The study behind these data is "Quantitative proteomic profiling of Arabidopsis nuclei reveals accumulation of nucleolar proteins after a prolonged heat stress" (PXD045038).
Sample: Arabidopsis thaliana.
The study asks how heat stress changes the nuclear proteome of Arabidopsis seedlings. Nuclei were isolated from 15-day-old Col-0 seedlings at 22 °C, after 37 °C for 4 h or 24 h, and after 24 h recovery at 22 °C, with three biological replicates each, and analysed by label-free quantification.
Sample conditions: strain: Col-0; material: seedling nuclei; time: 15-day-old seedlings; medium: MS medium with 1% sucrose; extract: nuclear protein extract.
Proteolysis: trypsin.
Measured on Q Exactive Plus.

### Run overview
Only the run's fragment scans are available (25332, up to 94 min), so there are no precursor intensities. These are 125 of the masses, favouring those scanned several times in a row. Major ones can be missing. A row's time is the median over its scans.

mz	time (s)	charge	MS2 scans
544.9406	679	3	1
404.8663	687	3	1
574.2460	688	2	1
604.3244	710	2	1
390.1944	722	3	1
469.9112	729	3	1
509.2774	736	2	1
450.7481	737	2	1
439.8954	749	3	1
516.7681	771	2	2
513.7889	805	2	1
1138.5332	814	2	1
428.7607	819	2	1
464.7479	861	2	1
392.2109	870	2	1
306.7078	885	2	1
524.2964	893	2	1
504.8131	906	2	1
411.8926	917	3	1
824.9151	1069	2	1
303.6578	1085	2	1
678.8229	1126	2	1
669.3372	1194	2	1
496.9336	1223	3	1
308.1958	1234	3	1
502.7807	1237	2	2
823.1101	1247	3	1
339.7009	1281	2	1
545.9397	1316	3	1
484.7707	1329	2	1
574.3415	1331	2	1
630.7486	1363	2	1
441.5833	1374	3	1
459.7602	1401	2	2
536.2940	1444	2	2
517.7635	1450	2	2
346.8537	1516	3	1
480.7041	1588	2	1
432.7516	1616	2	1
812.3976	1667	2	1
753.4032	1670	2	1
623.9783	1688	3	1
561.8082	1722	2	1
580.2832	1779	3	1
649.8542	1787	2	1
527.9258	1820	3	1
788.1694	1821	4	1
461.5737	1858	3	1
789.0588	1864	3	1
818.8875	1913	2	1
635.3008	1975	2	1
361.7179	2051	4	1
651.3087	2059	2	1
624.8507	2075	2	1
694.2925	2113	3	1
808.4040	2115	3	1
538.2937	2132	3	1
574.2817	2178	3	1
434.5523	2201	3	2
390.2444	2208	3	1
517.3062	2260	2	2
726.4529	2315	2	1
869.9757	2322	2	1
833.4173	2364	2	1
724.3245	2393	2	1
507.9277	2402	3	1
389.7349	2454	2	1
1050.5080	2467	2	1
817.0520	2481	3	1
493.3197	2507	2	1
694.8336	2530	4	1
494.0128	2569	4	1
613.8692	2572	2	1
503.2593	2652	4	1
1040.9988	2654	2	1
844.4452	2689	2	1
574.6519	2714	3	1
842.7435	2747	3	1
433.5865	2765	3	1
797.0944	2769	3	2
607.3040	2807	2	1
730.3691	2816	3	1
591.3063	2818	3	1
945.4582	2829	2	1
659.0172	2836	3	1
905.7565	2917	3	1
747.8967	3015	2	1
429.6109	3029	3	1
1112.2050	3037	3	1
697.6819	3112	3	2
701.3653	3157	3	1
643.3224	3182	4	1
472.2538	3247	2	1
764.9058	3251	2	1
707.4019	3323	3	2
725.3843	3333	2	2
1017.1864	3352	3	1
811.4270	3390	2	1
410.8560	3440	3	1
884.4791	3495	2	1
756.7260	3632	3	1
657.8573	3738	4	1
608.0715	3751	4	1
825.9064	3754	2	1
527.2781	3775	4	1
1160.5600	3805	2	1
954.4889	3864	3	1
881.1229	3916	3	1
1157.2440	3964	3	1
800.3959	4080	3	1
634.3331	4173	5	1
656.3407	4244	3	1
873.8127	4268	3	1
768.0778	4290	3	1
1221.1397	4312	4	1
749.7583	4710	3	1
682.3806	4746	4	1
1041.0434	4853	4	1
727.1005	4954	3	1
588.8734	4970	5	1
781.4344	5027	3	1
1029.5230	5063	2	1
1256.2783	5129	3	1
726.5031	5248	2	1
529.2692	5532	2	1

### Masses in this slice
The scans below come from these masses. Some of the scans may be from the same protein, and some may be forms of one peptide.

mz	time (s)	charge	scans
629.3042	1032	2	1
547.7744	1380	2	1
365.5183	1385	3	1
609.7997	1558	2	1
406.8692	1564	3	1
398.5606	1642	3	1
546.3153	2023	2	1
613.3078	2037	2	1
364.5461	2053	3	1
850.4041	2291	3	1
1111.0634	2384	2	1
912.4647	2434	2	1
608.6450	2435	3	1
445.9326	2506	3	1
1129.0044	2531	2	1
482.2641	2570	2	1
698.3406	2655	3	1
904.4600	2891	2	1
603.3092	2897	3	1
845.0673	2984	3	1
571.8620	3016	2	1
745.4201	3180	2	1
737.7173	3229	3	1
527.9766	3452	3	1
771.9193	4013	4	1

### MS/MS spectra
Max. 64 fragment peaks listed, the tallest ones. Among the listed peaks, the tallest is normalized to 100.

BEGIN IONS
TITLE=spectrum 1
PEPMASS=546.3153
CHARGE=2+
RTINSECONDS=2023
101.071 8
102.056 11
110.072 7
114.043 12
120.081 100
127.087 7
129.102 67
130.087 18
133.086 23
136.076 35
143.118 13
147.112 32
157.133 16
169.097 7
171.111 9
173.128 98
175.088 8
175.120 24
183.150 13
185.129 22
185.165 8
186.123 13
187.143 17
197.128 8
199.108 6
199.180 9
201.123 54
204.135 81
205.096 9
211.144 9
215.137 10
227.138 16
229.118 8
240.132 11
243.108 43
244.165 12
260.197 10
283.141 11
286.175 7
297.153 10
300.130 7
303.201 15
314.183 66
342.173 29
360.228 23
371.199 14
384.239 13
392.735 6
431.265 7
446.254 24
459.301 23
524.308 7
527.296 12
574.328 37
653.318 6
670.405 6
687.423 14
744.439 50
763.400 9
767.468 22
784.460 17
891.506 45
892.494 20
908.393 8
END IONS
Labelled peaks:
147.112,y1 +K
459.301,y4 +VGR
574.328,y5 +D
687.423,y6 +L
744.439,y7 +G
891.506,y8 +F
446.254,y8²⁺
201.123,b2 +SL
129.102,y1-H2O
130.087,y1-NH3
173.128,a2
431.265,int(LFGL)
120.081,Imm-F
Putative peptide: SLFGLDVGRK
Confidence in the match: 0.95
Competing matches: none

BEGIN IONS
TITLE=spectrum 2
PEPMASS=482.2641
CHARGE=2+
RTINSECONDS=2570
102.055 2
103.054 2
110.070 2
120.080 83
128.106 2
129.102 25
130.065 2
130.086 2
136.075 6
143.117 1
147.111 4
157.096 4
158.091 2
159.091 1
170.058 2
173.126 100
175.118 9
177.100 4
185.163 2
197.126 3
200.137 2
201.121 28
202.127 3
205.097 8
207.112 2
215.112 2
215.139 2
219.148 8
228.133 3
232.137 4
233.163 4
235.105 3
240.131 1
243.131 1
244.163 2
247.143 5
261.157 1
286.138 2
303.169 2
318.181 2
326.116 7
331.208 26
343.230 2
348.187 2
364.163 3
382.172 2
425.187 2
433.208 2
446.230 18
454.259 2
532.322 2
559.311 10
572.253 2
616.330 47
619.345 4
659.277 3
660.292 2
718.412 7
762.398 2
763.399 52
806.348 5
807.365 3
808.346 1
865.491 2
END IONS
Against scan 1, this peptide measures about 128.10 Da lighter. Shared peaks include that scan's b2. Shifted by that mass: scan 1's y4 to 331.208 (y3 here), y5 to 446.230 (y4 here), y6 to 559.311 (y5 here), y7 to 616.330 (y6 here), y8 to 763.399 (y7 here).
Labelled peaks:
175.118,y1 +R
232.137,y2 +G
331.208,y3 +V
446.230,y4 +D
559.311,y5 +L
616.330,y6 +G
763.399,y7 +F
201.121,b2 +SL
348.187,b3 +F
158.091,y1-NH3
215.112,y2-NH3
173.126,a2
129.102,int(VG-CO)
157.096,int(VG)
233.163,int(LF-CO)
261.157,int(LF)
286.138,int(GLD)
120.080,Imm-F
Putative peptide: SLFGLDVGR
Confidence in the match: 0.99
Competing matches: none

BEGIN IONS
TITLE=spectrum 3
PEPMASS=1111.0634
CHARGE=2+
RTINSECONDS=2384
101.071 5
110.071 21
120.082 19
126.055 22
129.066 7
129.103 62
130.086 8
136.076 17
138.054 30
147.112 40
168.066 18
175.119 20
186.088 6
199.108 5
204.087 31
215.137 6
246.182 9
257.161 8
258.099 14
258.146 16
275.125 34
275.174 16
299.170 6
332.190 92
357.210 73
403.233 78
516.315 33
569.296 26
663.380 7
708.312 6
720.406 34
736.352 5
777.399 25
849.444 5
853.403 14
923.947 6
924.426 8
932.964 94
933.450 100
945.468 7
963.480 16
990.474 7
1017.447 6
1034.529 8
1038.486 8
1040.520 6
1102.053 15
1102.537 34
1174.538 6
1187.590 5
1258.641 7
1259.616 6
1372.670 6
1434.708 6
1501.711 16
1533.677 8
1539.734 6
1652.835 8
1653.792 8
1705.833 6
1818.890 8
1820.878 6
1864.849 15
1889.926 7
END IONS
Labelled peaks:
147.112,y1 +K
275.174,y2 +Q
332.190,y3 +G
403.233,y4 +A
516.315,y5 +L
663.380,y6 +F
720.406,y7 +G
849.444,y8 +E
963.480,y9 +N
1034.529,y10 +A
1652.835,y14
932.964,y16²⁺ +PD
990.474,y17²⁺ +D
357.210,b3 +KID
569.296,b5 +PD
1040.520,b8 +RWE
1187.590,b9 +F
1258.641,b10 +A
1372.670,b11 +N
1501.711,b12 +E
853.403,b14²⁺ +GF
1818.890,b15 +L
1889.926,b16 +A
945.468,b16²⁺
129.103,y1-H2O
130.086,y1-NH3
257.161,y2-H2O
258.146,y2-NH3
923.947,y16-H2O²⁺
924.426,y16-NH3²⁺
1038.486,y18-NH3²⁺
1102.053,parent-H2O²⁺
1102.537,parent-NH3²⁺
129.066,int(AG)
186.088,int(AN)
101.071,Imm-Q
120.082,Imm-F
Putative peptide: KIDPDRWEFANEGFLAGQK
Confidence in the match: 0.99
Competing matches: none

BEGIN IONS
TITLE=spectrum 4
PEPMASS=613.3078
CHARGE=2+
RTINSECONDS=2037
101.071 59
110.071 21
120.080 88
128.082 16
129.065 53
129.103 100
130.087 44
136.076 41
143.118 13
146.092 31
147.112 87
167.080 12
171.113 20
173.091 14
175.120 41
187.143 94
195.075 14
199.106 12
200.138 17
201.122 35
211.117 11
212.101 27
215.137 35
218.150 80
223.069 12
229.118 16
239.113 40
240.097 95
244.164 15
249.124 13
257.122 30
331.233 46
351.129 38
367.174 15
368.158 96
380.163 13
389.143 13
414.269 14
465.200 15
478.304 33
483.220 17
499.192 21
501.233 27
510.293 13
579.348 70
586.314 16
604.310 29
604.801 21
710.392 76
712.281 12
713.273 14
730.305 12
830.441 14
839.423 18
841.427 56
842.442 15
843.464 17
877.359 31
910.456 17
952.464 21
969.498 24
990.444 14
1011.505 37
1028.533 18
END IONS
Labelled peaks:
147.112,y1 +K
218.150,y2 +A
331.233,y3 +L
478.304,y4 +F
579.348,y5 +T
710.392,y6 +M
841.427,y7 +M
969.498,y8 +Q
257.122,b2 +QQ
129.103,y1-H2O
130.087,y1-NH3
200.138,y2-H2O
201.122,y2-NH3
952.464,y8-NH3
239.113,b2-H2O
240.097,b2-NH3
367.174,b3-H2O
368.158,b3-NH3
499.192,b4-NH3
730.305,b6-H2O
877.359,b7-H2O
990.444,b8-H2O
101.071,a1
604.310,parent-H2O²⁺
604.801,parent-NH3²⁺
249.124,int(TF)
380.163,int(MTF)
120.080,Imm-F
Putative peptide: QQQMMTFLAK
Confidence in the match: 0.99
Competing matches: none

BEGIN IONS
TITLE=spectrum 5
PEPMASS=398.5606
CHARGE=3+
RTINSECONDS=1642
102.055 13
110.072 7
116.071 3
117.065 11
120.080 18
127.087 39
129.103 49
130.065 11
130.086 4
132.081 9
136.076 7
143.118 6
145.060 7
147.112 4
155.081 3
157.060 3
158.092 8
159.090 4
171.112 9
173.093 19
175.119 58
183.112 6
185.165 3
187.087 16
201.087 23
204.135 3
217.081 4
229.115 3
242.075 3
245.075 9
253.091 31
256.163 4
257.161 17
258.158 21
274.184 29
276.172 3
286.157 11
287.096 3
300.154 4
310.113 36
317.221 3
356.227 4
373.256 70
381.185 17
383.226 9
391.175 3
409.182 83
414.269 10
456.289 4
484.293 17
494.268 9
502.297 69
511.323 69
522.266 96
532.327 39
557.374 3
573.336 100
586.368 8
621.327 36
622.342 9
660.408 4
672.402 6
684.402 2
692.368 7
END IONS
Labelled peaks:
175.119,y1 +R
274.184,y2 +V
373.256,y3 +V
502.297,y4 +E
573.336,y5 +A
672.402,y6 +V
253.091,b2 +DH
310.113,b3 +G
409.182,b4 +V
522.266,b5 +L
621.327,b6 +V
692.368,b7 +A
158.092,y1-NH3
257.161,y2-NH3
356.227,y3-NH3
484.293,y4-H2O
391.175,b4-H2O
381.185,a4
494.268,a5
143.118,int(VA-CO)
171.112,int(VA)
173.093,int(AE-CO)
201.087,int(AE)
229.115,int(EV)
300.154,int(VAE)
102.055,Imm-E
110.072,Imm-H
Putative peptide: DHGVLVAEVVR
Confidence in the match: 0.99
Competing matches: none

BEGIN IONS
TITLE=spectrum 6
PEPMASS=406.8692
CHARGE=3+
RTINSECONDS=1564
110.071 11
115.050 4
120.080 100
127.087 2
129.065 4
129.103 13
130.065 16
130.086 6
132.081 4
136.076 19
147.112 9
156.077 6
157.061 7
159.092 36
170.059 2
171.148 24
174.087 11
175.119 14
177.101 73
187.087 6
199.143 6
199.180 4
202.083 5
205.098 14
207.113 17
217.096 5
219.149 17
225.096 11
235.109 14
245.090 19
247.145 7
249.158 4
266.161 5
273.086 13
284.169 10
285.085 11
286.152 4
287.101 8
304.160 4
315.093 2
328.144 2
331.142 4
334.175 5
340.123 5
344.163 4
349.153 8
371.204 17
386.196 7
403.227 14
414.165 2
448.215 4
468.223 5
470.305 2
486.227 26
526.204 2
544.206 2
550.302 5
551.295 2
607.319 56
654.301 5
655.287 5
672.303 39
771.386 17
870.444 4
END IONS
Labelled peaks:
147.112,y1 +K
284.169,y2 +H
371.204,y3 +S
486.227,y4 +D
672.303,y5 +W
771.386,y6 +V
386.196,y6²⁺
870.444,y7 +V
202.083,b2 +NS
349.153,b3 +F
448.215,b4 +V
129.103,y1-H2O
130.086,y1-NH3
266.161,y2-H2O
177.101,y3-H2O²⁺
468.223,y4-H2O
235.109,y4-NH3²⁺
654.301,y5-H2O
655.287,y5-NH3
328.144,y5-NH3²⁺
331.142,b3-H2O
174.087,a2
171.148,int(VV-CO)
199.143,int(VV)
219.149,int(FV-CO)
225.096,int(SH)
247.145,int(FV)
286.152,int(VW)
334.175,int(SFV)
340.123,int(DSH)
526.204,int(WDSH)
110.071,Imm-H
120.080,Imm-F
159.092,Imm-W
Putative peptide: NSFVVWDSHK
Confidence in the match: 0.99
Competing matches: none

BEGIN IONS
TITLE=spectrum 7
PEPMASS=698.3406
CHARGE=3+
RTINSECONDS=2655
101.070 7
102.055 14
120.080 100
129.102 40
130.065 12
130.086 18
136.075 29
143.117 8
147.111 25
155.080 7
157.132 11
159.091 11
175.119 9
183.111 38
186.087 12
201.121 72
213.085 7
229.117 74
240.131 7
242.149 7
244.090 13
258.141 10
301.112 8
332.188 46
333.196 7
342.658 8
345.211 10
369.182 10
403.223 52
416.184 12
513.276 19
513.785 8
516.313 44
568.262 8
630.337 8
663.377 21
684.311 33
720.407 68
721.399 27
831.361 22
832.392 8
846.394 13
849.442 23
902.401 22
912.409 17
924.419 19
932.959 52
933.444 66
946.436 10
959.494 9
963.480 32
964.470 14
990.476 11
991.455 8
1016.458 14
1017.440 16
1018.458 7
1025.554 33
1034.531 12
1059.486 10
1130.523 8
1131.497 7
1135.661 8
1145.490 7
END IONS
Against scan 3, this peptide measures about 128.11 Da lighter. Shared peaks include scan 3's y5, y6, y7, y8, y9, y10, y16²⁺ and y17²⁺. Shifted by that mass: scan 3's b8 to 912.409 (b7 here), b9 to 1059.486 (b8 here), b10 to 1130.523 (b9 here).
Labelled peaks:
147.111,y1 +K
332.188,y3 +GQ
403.223,y4 +A
516.313,y5 +L
663.377,y6 +F
720.407,y7 +G
849.442,y8 +E
963.480,y9 +N
1034.531,y10 +A
932.959,y16²⁺
990.476,y17²⁺ +D
229.117,b2 +ID
912.409,b7
1059.486,b8 +F
1130.523,b9 +A
129.102,y1-H2O
130.086,y1-NH3
258.141,y2-NH3
924.419,y16-NH3²⁺
201.121,a2
186.087,int(AN)
213.085,int(DP)
242.149,int(LAG)
244.090,int(NE)
301.112,int(NEG)
684.311,int(PDRWE)
101.070,Imm-Q
102.055,Imm-E
120.080,Imm-F
159.091,Imm-W
Putative peptide: IDPDRWEFANEGFLAGQK
Confidence in the match: 0.99
Competing matches: none

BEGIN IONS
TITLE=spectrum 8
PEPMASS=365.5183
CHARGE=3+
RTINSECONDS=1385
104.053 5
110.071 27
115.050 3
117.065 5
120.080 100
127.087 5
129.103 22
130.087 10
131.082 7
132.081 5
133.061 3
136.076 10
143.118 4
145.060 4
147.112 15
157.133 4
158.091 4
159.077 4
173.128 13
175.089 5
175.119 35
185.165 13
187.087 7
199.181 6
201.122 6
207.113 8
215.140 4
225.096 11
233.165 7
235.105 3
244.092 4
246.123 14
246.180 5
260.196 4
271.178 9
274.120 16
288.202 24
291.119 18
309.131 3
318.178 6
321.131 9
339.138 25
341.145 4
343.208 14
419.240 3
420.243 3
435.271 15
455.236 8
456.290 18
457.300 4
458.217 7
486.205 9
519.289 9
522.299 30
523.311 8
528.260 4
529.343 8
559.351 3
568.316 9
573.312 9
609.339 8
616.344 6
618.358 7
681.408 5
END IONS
Labelled peaks:
175.119,y1 +R
288.202,y2 +I
435.271,y3 +F
522.299,y4 +S
609.339,y5 +S
225.096,b2 +HS
339.138,b3 +N
486.205,b4 +F
158.091,y1-NH3
271.178,y2-NH3
321.131,b3-H2O
207.113,int(FS-CO)
235.105,int(FS)
110.071,Imm-H
120.080,Imm-F
Putative peptide: HSNFSSFIR
Confidence in the match: 0.99
Competing matches: none

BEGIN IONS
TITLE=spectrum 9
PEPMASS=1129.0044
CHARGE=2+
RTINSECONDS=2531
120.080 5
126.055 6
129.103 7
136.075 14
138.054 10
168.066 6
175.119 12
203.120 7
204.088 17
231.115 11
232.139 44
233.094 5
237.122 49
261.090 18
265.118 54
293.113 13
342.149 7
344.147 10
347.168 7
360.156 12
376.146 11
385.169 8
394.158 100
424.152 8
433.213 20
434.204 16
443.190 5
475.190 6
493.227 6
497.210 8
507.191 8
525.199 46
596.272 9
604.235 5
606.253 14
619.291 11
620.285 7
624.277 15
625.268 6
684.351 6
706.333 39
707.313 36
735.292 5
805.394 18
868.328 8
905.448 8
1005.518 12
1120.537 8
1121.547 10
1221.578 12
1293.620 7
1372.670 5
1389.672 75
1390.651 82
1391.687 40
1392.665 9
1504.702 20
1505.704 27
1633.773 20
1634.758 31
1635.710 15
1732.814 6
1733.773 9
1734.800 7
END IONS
Labelled peaks:
175.119,y1 +R
232.139,y2 +G
433.213,y4 +SN
619.291,y5 +W
706.333,y6 +S
805.394,y7 +V
1005.518,y9 +TV
1120.537,y10 +D
1221.578,y11 +T
1389.672,y13 +PA
1504.702,y14 +D
1633.773,y15 +E
1732.814,y16 +V
265.118,b2 +TY
394.158,b3 +E
525.199,b4 +M
624.277,b5 +V
868.328,b7 +ED
1372.670,y13-NH3
376.146,b3-H2O
507.191,b4-H2O
606.253,b5-H2O
735.292,b6-H2O
237.122,a2
497.210,a4
596.272,a5
203.120,int(MV-CO)
231.115,int(MV)
233.094,int(EM-CO)
261.090,int(EM)
293.113,int(YE)
342.149,int(EMV-H2O)
344.147,int(VED)
360.156,int(EMV)
385.169,int(DPAT)
424.152,int(YEM)
475.190,int(SWSN)
136.075,Imm-Y
1121.547,y10 M+1
1505.704,y14 M+1
Putative peptide: TYEMVEDPATDTVVSWSNGR
Confidence in the match: 0.99
Competing matches: none

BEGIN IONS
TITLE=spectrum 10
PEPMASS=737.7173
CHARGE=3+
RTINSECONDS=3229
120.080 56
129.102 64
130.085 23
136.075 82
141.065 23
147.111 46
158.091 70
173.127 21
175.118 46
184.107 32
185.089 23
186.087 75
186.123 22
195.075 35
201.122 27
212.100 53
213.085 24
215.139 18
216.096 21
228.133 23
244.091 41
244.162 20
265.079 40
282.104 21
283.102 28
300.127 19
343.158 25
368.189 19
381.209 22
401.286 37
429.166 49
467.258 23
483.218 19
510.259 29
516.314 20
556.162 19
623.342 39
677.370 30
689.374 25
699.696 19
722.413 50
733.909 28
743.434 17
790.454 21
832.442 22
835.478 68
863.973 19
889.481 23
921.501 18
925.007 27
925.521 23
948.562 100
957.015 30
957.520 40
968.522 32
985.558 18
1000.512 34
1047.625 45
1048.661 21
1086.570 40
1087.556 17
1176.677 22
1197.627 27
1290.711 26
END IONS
Labelled peaks:
175.118,y1 +R
401.286,y3 +LI
516.314,y4 +D
743.434,y6 +NL
985.558,y8 +EL
1197.627,y10 +PD
677.370,y11²⁺ +R
733.909,y12²⁺ +L
790.454,y13²⁺ +L
863.973,y14²⁺ +M[Oxidation]
921.501,y15²⁺ +D
957.015,y16²⁺ +A
1000.512,y17²⁺ +S
699.696,y18³⁺ +P
212.100,b2 +NP
158.091,y1-NH3
968.522,y8-NH3
889.481,y15-CH4SO²⁺
925.007,y16-CH4SO²⁺
195.075,b2-NH3
282.104,b3-NH3
184.107,a2
343.158,int(NLD)
957.520,y16²⁺ M+1
Putative peptide: NPSADM[Oxidation]LLRPDELNLDLIR
Confidence in the match: 0.99
Competing matches: none

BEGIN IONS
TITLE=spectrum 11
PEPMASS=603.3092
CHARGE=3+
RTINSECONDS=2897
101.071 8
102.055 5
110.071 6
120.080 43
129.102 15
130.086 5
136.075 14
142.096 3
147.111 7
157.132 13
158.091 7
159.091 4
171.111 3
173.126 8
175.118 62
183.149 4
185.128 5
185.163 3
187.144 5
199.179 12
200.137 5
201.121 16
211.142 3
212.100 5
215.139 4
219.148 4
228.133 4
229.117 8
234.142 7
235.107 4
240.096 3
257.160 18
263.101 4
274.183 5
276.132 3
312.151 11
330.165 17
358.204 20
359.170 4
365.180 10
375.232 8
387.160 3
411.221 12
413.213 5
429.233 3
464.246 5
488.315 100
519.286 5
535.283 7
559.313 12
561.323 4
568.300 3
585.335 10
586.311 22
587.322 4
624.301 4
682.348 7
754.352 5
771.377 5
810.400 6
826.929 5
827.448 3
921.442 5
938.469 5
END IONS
Labelled peaks:
147.111,y1 +K
234.142,y2 +S
365.180,y3 +M
464.246,y4 +V
535.283,y5 +A
682.348,y6 +F
810.400,y7 +Q
938.469,y8 +Q
519.286,y9²⁺ +V
185.128,b2 +AL
413.213,b4 +NN
624.301,b6 +PN
771.377,b7 +F
129.102,y1-H2O
130.086,y1-NH3
921.442,y8-NH3
754.352,b7-NH3
157.132,a2
359.170,int(PNF)
101.071,Imm-Q
120.080,Imm-F
Putative peptide: ALNNPNFVQQFAVMSK
Confidence in the match: 0.99
Competing matches: none

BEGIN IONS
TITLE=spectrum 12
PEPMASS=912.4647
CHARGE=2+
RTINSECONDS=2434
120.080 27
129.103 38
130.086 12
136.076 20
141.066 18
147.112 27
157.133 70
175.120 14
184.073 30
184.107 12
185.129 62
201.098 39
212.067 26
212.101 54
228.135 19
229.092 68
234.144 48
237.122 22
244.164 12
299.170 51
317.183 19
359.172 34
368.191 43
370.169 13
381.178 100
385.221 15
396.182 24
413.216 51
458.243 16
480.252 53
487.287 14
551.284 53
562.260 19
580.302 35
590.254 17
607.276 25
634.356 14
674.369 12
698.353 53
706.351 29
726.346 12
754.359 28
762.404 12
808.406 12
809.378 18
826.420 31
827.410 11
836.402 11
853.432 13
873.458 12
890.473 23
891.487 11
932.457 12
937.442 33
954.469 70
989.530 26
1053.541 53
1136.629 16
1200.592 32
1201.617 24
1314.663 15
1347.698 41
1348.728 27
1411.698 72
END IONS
Against scan 11, the neutral mass is about 16.01 Da heavier. Recurring here: that scan's b2, b4, y1 and y2. Moved by the same mass: scan 11's y4 to 480.252, y5 to 551.284, y6 to 698.353, y7 to 826.420, y8 to 954.469.
Labelled peaks:
147.112,y1 +K
234.144,y2 +S
381.178,y3 +M[Oxidation]
480.252,y4 +V
551.284,y5 +A
698.353,y6 +F
826.420,y7 +Q
954.469,y8 +Q
1053.541,y9 +V
1200.592,y10 +F
1314.663,y11 +N
1411.698,y12 +P
706.351,y12²⁺
185.129,b2 +AL
299.170,b3 +N
413.216,b4 +N
129.103,y1-H2O
130.086,y1-NH3
317.183,y3-CH4SO
487.287,y5-CH4SO
634.356,y6-CH4SO
808.406,y7-H2O
809.378,y7-NH3
890.473,y8-CH4SO
937.442,y8-NH3
1347.698,y12-CH4SO
396.182,b4-NH3
607.276,b6-NH3
754.359,b7-NH3
853.432,b8-NH3
157.133,a2
385.221,a4
184.107,int(NP-CO)
201.098,int(NN-CO)
212.101,int(NP)
228.135,int(LN)
229.092,int(NN)
359.172,int(PNF)
120.080,Imm-F
Putative peptide: ALNNPNFVQQFAVM[Oxidation]SK
Confidence in the match: 0.99
Competing matches: none

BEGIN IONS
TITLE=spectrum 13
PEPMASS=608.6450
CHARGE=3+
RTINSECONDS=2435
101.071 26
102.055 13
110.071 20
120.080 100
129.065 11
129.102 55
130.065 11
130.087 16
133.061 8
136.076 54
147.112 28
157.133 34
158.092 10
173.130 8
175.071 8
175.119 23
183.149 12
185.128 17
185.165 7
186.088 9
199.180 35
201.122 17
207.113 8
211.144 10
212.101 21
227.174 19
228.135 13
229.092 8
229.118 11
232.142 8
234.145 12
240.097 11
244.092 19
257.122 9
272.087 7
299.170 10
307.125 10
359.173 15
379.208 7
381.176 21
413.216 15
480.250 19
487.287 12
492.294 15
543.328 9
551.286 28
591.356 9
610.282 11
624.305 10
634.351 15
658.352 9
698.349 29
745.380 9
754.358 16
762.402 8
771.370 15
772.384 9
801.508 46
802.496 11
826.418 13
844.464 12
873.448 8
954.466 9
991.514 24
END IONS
Same neutral mass as scan 12, at another charge and at about the same time. Shared peaks include that scan's y1, y2, y3, y4, y5, y6, y7 and y8.
Labelled peaks:
147.112,y1 +K
234.145,y2 +S
381.176,y3 +M[Oxidation]
480.250,y4 +V
551.286,y5 +A
698.349,y6 +F
826.418,y7 +Q
954.466,y8 +Q
185.128,b2 +AL
299.170,b3 +N
413.216,b4 +N
624.305,b6 +PN
771.370,b7 +F
129.102,y1-H2O
130.087,y1-NH3
487.287,y5-CH4SO
634.351,y6-CH4SO
754.358,b7-NH3
157.133,a2
359.173,int(PNF)
101.071,Imm-Q
120.080,Imm-F
Putative peptide: ALNNPNFVQQFAVM[Oxidation]SK
Confidence in the match: 0.99
Competing matches: none

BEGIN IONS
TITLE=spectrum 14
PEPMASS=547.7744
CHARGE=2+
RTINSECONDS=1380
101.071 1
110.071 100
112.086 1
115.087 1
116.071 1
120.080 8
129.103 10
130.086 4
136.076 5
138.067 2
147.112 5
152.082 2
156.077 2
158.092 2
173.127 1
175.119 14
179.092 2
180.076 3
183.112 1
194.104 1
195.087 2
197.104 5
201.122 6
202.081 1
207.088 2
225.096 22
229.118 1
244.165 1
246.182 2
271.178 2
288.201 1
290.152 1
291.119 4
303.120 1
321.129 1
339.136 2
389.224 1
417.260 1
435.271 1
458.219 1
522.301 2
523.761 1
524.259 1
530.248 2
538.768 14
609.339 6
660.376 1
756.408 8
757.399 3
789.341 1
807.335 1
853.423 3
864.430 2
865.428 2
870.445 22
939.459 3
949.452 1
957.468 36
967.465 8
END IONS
Same neutral mass as scan 8, in a different charge state and at about the same time. The peaks in common include that scan's b2, b3, y1, y2, y3, y4 and y5.
Labelled peaks:
175.119,y1 +R
288.201,y2 +I
435.271,y3 +F
522.301,y4 +S
609.339,y5 +S
756.408,y6 +F
870.445,y7 +N
957.468,y8 +S
225.096,b2 +HS
339.136,b3 +N
807.335,b7
158.092,y1-NH3
271.178,y2-NH3
417.260,y3-H2O
853.423,y7-NH3
939.459,y8-H2O
207.088,b2-H2O
321.129,b3-H2O
789.341,b7-H2O
197.104,a2
538.768,parent-H2O²⁺
202.081,int(SN)
110.071,Imm-H
112.086,Imm-R-NH3
120.080,Imm-F
Putative peptide: HSNFSSFIR
Confidence in the match: 0.99
Competing matches: none

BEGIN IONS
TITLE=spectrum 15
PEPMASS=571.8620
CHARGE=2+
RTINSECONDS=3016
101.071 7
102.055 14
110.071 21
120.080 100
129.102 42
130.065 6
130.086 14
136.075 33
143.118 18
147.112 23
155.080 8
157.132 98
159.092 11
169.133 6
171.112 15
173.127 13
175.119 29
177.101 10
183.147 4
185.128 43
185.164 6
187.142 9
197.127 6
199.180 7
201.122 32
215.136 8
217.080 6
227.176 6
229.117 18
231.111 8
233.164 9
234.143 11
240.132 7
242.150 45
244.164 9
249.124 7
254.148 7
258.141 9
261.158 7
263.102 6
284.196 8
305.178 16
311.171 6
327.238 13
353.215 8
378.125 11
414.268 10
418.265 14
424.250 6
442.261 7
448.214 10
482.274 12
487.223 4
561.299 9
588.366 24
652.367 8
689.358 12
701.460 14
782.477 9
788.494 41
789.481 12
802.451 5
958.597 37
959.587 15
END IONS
Labelled peaks:
147.112,y1 +K
234.143,y2 +S
305.178,y3 +A
418.265,y4 +I
588.366,y6 +GL
701.460,y7 +L
788.494,y8 +S
958.597,y10 +GL
185.128,b2 +AL
242.150,b3 +G
442.261,b5 +LS
129.102,y1-H2O
130.086,y1-NH3
424.250,b5-H2O
157.132,a2
414.268,a5
240.132,int(GLS-H2O)
258.141,int(GLS)
284.196,int(LGL)
Putative peptide: ALGLSLGLIASK
Confidence in the match: 0.99
Competing matches: none

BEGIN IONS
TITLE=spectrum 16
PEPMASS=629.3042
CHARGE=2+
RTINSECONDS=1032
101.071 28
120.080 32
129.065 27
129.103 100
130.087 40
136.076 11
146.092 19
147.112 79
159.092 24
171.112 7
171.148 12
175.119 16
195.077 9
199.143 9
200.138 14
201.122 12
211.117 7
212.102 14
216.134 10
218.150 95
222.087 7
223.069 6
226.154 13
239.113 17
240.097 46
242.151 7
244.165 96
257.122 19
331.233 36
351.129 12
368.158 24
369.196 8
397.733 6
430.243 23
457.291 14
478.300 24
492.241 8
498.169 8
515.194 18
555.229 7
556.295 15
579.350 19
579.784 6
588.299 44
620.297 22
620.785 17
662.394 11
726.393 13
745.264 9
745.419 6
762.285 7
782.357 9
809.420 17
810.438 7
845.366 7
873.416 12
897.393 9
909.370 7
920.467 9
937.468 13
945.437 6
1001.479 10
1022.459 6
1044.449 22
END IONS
Relative to scan 4, the neutral mass is about 31.99 Da heavier. The peaks in common include scan 4's b2, y1, y2, y3, y4 and y5. Shifted by that mass: scan 4's y7 to 873.416, y8 to 1001.479.
Labelled peaks:
147.112,y1 +K
218.150,y2 +A
331.233,y3 +L
478.300,y4 +F
579.350,y5 +T
726.393,y6 +M[Oxidation]
873.416,y7 +M[Oxidation]
1001.479,y8 +Q
257.122,b2 +QQ
129.103,y1-H2O
130.087,y1-NH3
200.138,y2-H2O
201.122,y2-NH3
809.420,y7-CH4SO
492.241,y8-H2O²⁺
239.113,b2-H2O
240.097,b2-NH3
368.158,b3-NH3
515.194,b4-NH3
762.285,b6-H2O
909.370,b7-H2O
1022.459,b8-H2O
101.071,a1
620.297,parent-H2O²⁺
620.785,parent-NH3²⁺
120.080,Imm-F
Putative peptide: QQQM[Oxidation]M[Oxidation]TFLAK
Confidence in the match: 0.99
Competing matches: none

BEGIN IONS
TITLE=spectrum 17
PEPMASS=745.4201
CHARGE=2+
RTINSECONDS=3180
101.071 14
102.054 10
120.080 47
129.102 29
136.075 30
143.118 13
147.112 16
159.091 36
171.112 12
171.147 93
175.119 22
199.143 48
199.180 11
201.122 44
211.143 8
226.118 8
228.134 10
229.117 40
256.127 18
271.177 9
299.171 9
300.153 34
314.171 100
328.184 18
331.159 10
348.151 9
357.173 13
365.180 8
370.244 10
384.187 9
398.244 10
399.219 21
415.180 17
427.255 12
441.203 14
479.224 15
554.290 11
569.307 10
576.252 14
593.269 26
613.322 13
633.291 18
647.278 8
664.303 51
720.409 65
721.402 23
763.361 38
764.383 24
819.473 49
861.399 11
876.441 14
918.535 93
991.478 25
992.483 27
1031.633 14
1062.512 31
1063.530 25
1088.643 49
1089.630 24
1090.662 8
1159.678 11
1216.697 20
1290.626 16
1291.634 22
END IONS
Labelled peaks:
175.119,y1 +R
720.409,y6
819.473,y7 +V
918.535,y8 +V
1031.633,y9 +I
1088.643,y10 +G
1159.678,y11 +A
1216.697,y12 +G
331.159,b4
256.127,b3-H2O
384.187,b5-H2O
441.203,b6-H2O
554.290,b7-H2O
228.134,int(VGA)
299.171,int(GAGI)
399.219,int(PTSL)
120.080,Imm-F
Putative peptide: SSVGAGIVVPTSLFR
Confidence in the match: 0.99
Competing matches: none

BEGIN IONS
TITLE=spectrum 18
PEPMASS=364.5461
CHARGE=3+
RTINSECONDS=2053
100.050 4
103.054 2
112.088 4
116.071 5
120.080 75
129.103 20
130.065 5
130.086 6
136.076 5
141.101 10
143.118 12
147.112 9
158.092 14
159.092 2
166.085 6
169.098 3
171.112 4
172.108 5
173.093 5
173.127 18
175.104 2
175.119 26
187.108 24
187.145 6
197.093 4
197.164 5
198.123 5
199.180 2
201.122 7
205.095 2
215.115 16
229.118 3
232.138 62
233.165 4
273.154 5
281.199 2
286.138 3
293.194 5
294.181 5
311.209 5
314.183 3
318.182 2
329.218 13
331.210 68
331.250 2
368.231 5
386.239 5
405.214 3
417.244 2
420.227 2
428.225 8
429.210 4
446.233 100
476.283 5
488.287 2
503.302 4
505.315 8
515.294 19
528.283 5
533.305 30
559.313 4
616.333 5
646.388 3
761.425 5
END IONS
Against scan 2, the neutral mass is about 128.10 Da heavier. Shared peaks include scan 2's y1, y2, y3, y4, y5 and y6. Moved by the same mass: scan 2's b2 to 329.218 (b3 here), b3 to 476.283 (b4 here).
Labelled peaks:
175.119,y1 +R
232.138,y2 +G
331.210,y3 +V
446.233,y4 +D
559.313,y5 +L
616.333,y6 +G
329.218,b3 +KSL
476.283,b4 +F
533.305,b5 +G
646.388,b6 +L
761.425,b7 +D
158.092,y1-NH3
215.115,y2-NH3
314.183,y3-NH3
428.225,y4-H2O
429.210,y4-NH3
198.123,b2-H2O
311.209,b3-H2O
515.294,b5-H2O
143.118,int(GL-CO)
171.112,int(GL)
173.127,int(SL-CO)
201.122,int(SL)
205.095,int(FG)
229.118,int(LD)
286.138,int(GLD)
112.088,Imm-R-NH3
120.080,Imm-F
Putative peptide: KSLFGLDVGR
Confidence in the match: 0.99
Competing matches: none

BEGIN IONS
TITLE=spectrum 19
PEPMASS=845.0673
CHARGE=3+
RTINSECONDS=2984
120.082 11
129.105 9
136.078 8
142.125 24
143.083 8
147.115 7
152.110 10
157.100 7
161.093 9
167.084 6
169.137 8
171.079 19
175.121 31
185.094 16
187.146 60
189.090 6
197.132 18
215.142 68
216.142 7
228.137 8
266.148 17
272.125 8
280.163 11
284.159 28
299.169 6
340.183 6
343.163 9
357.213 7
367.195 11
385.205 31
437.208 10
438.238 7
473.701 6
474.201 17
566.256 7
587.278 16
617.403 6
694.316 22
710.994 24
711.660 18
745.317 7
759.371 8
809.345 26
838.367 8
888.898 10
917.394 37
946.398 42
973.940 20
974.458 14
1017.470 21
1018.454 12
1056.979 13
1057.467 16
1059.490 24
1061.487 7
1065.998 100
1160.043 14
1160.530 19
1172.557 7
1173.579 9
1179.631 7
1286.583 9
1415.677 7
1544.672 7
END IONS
Labelled peaks:
175.121,y1 +R
437.208,y3 +FD
566.256,y4 +E
694.316,y5 +Q
809.345,y6 +D
946.398,y7 +H
473.701,y7²⁺
1059.490,y8 +L
1172.557,y9 +L
1415.677,y11 +EN
1544.672,y12 +E
838.367,y13²⁺ +M
888.898,y14²⁺ +T
917.394,y15²⁺ +G
973.940,y16²⁺ +L
1017.470,y17²⁺ +S
1065.998,y18²⁺ +P
1160.043,y20²⁺ +ST
215.142,b2 +LT
1056.979,y18-H2O²⁺
1057.467,y18-NH3²⁺
197.132,b2-H2O
284.159,b3-H2O
385.205,b4-H2O
187.146,a2
167.084,int(PS-H2O)
185.094,int(PS)
120.082,Imm-F
Putative peptide: LTSTPSLGTMEENLLHDQEFDR
Confidence in the match: 0.99
Competing matches: none

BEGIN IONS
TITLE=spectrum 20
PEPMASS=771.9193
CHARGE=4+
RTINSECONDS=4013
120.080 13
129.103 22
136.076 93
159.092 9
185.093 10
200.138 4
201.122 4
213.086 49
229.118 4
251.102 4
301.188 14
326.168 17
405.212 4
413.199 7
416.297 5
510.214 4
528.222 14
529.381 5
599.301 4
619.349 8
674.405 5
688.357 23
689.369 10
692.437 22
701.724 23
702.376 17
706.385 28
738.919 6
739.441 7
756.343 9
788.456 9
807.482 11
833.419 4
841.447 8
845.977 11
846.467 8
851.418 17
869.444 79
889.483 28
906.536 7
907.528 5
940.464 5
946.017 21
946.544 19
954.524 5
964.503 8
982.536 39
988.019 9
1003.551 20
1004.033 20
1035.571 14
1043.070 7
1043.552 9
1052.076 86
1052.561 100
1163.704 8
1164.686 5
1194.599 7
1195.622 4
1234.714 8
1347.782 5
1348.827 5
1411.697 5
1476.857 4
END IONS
Labelled peaks: -
Putative peptide: not identified

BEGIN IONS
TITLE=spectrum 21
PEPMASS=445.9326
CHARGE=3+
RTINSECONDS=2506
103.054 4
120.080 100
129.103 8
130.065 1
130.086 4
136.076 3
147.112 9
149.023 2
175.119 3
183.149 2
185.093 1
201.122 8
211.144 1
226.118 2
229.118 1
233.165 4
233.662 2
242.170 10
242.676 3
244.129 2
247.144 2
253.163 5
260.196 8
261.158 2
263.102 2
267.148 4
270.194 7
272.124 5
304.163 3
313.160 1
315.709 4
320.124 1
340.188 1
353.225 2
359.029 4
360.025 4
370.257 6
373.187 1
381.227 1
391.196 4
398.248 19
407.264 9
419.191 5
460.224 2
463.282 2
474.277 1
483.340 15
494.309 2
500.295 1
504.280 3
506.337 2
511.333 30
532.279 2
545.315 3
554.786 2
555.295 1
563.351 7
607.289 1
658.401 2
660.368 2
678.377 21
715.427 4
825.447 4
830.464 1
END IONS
Labelled peaks: -
Putative peptide: no reliable match

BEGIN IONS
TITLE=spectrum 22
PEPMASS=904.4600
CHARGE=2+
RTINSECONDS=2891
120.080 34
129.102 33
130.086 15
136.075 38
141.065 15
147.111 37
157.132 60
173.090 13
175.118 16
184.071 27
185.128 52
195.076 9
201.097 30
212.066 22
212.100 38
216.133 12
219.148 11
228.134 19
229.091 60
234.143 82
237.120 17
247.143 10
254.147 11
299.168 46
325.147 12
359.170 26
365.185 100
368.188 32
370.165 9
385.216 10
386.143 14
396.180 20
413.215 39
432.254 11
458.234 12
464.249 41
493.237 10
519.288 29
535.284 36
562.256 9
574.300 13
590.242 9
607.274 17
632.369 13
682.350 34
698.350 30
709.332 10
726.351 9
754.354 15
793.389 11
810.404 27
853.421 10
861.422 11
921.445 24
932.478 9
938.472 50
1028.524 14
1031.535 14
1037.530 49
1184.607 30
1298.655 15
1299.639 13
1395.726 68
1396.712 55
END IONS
Same neutral mass as scan 11, in a different charge state and at about the same time. The peaks in common include that scan's y1, y2, y3, y4, y5, y6, y7 and y8.
Labelled peaks:
147.111,y1 +K
234.143,y2 +S
365.185,y3 +M
464.249,y4 +V
535.284,y5 +A
682.350,y6 +F
810.404,y7 +Q
938.472,y8 +Q
1037.530,y9 +V
1184.607,y10 +F
1298.655,y11 +N
1395.726,y12 +P
698.350,y12²⁺
185.128,b2 +AL
299.168,b3 +N
413.215,b4 +N
129.102,y1-H2O
130.086,y1-NH3
216.133,y2-H2O
793.389,y7-NH3
921.445,y8-NH3
396.180,b4-NH3
493.237,b5-NH3
607.274,b6-NH3
754.354,b7-NH3
853.421,b8-NH3
157.132,a2
385.216,a4
201.097,int(NN-CO)
212.100,int(NP)
219.148,int(FV-CO)
228.134,int(LN)
229.091,int(NN)
247.143,int(FV)
359.170,int(PNF)
458.234,int(PNFV)
120.080,Imm-F
Putative peptide: ALNNPNFVQQFAVMSK
Confidence in the match: 0.99
Competing matches: none

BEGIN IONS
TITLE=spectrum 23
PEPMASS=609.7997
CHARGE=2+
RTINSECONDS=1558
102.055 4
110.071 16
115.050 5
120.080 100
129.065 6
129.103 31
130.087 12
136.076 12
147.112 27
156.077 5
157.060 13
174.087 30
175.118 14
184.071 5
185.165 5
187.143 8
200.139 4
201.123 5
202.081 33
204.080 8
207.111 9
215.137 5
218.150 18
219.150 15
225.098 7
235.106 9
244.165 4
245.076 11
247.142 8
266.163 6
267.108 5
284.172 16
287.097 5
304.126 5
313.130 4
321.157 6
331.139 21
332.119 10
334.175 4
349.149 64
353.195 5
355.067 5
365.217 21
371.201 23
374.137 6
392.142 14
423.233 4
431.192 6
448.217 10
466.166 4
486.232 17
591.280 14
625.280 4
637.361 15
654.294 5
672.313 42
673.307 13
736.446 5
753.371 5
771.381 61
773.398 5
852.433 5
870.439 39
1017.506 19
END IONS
Same neutral mass as scan 6, at another charge and at about the same time. Shared peaks include that scan's b4, y1, y2, y3, y4, y5, y6 and y7.
Labelled peaks:
147.112,y1 +K
284.172,y2 +H
371.201,y3 +S
486.232,y4 +D
672.313,y5 +W
771.381,y6 +V
870.439,y7 +V
1017.506,y8 +F
202.081,b2 +NS
349.149,b3 +F
448.217,b4 +V
129.103,y1-H2O
130.087,y1-NH3
266.163,y2-H2O
353.195,y3-H2O
654.294,y5-H2O
753.371,y6-H2O
852.433,y7-H2O
184.071,b2-H2O
331.139,b3-H2O
332.119,b3-NH3
431.192,b4-NH3
174.087,a2
321.157,a3
207.111,int(SF-CO)
219.150,int(FV-CO)
225.098,int(SH)
235.106,int(SF)
247.142,int(FV)
334.175,int(SFV)
110.071,Imm-H
120.080,Imm-F
Putative peptide: NSFVVWDSHK
Confidence in the match: 0.99
Competing matches: none

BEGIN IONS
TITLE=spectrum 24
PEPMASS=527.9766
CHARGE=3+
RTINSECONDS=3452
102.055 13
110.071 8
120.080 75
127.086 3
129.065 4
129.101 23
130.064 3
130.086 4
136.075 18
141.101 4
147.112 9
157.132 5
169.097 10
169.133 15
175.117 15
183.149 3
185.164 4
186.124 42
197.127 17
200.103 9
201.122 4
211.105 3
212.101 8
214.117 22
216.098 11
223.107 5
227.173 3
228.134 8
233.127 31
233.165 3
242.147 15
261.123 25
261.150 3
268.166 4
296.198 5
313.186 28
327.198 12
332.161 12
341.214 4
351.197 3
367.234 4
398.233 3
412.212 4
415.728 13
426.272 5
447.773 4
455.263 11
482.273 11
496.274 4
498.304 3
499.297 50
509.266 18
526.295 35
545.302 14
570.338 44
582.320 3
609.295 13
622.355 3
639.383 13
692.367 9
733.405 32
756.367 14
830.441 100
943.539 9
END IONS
Labelled peaks:
175.117,y1 +R
499.297,y4 +PNL
570.338,y5 +A
733.405,y6 +Y
830.441,y7 +P
415.728,y7²⁺
943.539,y8 +I
214.117,b2 +NV
327.198,b3 +L
455.263,b4 +Q
526.295,b5 +A
639.383,b6 +I
482.273,y4-NH3
509.266,b5-NH3
622.355,b6-NH3
186.124,a2
498.304,a5
141.101,int(AP-CO)
169.097,int(AP)
200.103,int(QA)
212.101,int(PN)
227.173,int(II)
228.134,int(NL)
233.127,int(PY-CO)
242.147,int(LQ)
261.123,int(PY)
313.186,int(LQA)
332.161,int(PYA)
426.272,int(LQAI)
136.075,Imm-Y
Putative peptide: NVLQAIIPYAPNLR
Confidence in the match: 0.99
Competing matches: none

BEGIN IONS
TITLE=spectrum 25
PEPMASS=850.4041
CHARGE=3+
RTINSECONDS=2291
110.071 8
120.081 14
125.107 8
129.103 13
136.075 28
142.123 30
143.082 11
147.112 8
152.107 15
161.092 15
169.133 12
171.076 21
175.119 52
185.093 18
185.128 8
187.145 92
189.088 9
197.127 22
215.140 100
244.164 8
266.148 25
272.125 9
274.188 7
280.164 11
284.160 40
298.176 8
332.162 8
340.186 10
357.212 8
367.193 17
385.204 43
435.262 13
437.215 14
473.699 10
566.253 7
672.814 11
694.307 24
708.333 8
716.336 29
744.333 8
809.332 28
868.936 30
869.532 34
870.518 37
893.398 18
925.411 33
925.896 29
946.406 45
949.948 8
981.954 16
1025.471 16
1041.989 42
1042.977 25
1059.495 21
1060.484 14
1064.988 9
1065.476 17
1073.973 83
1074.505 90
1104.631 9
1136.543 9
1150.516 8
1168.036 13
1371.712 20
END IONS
Compared with scan 19, this peptide measures about 16.01 Da heavier. The peaks in common include scan 19's y1, y3, y4, y5, y6, y7, y7²⁺ and y8. Shifted by that mass, divided by the ion's charge: scan 19's y15²⁺ to 925.411, y16²⁺ to 981.954, y17²⁺ to 1025.471, y20²⁺ to 1168.036.
Labelled peaks:
175.119,y1 +R
437.215,y3 +FD
566.253,y4 +E
694.307,y5 +Q
809.332,y6 +D
946.406,y7 +H
473.699,y7²⁺
1059.495,y8 +L
708.333,y11²⁺ +ENL
925.411,y15²⁺
981.954,y16²⁺ +L
1025.471,y17²⁺ +S
1073.973,y18²⁺ +P
1168.036,y20²⁺ +ST
215.140,b2 +LT
949.948,y16-CH4SO²⁺
1041.989,y18-CH4SO²⁺
1064.988,y18-H2O²⁺
1065.476,y18-NH3²⁺
197.127,b2-H2O
284.160,b3-H2O
385.204,b4-H2O
187.145,a2
161.092,int(TS-CO)
171.076,int(TS-H2O)
185.093,int(PS)
189.088,int(TS)
280.164,int(PSL-H2O)
298.176,int(PSL)
110.071,Imm-H
120.081,Imm-F
Putative peptide: LTSTPSLGTM[Oxidation]EENLLHDQEFDR
Confidence in the match: 0.99
Competing matches: none

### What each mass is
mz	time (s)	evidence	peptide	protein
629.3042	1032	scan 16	QQQM[Oxidation]M[Oxidation]TFLAK	HSFA2
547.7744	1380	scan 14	HSNFSSFIR	HSFA2 (or a close relative)
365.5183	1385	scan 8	HSNFSSFIR	HSFA2 (or a close relative)
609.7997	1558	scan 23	NSFVVWDSHK	HSFA2
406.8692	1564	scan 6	NSFVVWDSHK	HSFA2
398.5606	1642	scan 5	DHGVLVAEVVR	HSFA2
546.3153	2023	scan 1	SLFGLDVGRK	HSFA2
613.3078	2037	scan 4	QQQMMTFLAK	HSFA2
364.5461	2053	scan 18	KSLFGLDVGR	HSFA2
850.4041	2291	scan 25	LTSTPSLGTM[Oxidation]EENLLHDQEFDR	HSFA2
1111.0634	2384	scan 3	KIDPDRWEFANEGFLAGQK	HSFA2
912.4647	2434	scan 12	ALNNPNFVQQFAVM[Oxidation]SK	HSFA2
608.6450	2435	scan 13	ALNNPNFVQQFAVM[Oxidation]SK	HSFA2
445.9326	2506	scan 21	no label	-
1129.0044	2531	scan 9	TYEMVEDPATDTVVSWSNGR	HSFA2
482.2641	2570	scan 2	SLFGLDVGR	HSFA2
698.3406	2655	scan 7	IDPDRWEFANEGFLAGQK	HSFA2
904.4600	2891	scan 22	ALNNPNFVQQFAVMSK	HSFA2
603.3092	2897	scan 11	ALNNPNFVQQFAVMSK	HSFA2
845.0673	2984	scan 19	LTSTPSLGTMEENLLHDQEFDR	HSFA2
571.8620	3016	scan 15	ALGLSLGLIASK	Outer membrane OMP85 family protein (A0A5S9Y1Z2)
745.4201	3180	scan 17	SSVGAGIVVPTSLFR	Outer membrane OMP85 family protein (A0A5S9Y1Z2)
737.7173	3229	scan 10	NPSADM[Oxidation]LLRPDELNLDLIR	At2g31390
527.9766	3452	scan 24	NVLQAIIPYAPNLR	VEP1
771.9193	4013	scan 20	no label	-

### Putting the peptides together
- Scans 1, 2, 3, 4, 5, 6, 7, 8, 9, 11, 12, 13, 14, 16, 18, 19, 22, 23 and 25: 12 peptides of Heat stress transcription factor A-2 (HSFA2, O80982). These scans cover residues 49-78, 90-98, 107-125, 169-179, 205-230, 233-243 and 246-267 of its 345 residues. 1 of the peptides could also come from a close relative.
- Scans 15 and 17: 2 peptides of Outer membrane OMP85 family protein (C24_LOCUS21258, A0A5S9Y1Z2). These scans cover residues 240-251 and 481-495 of its 524 residues.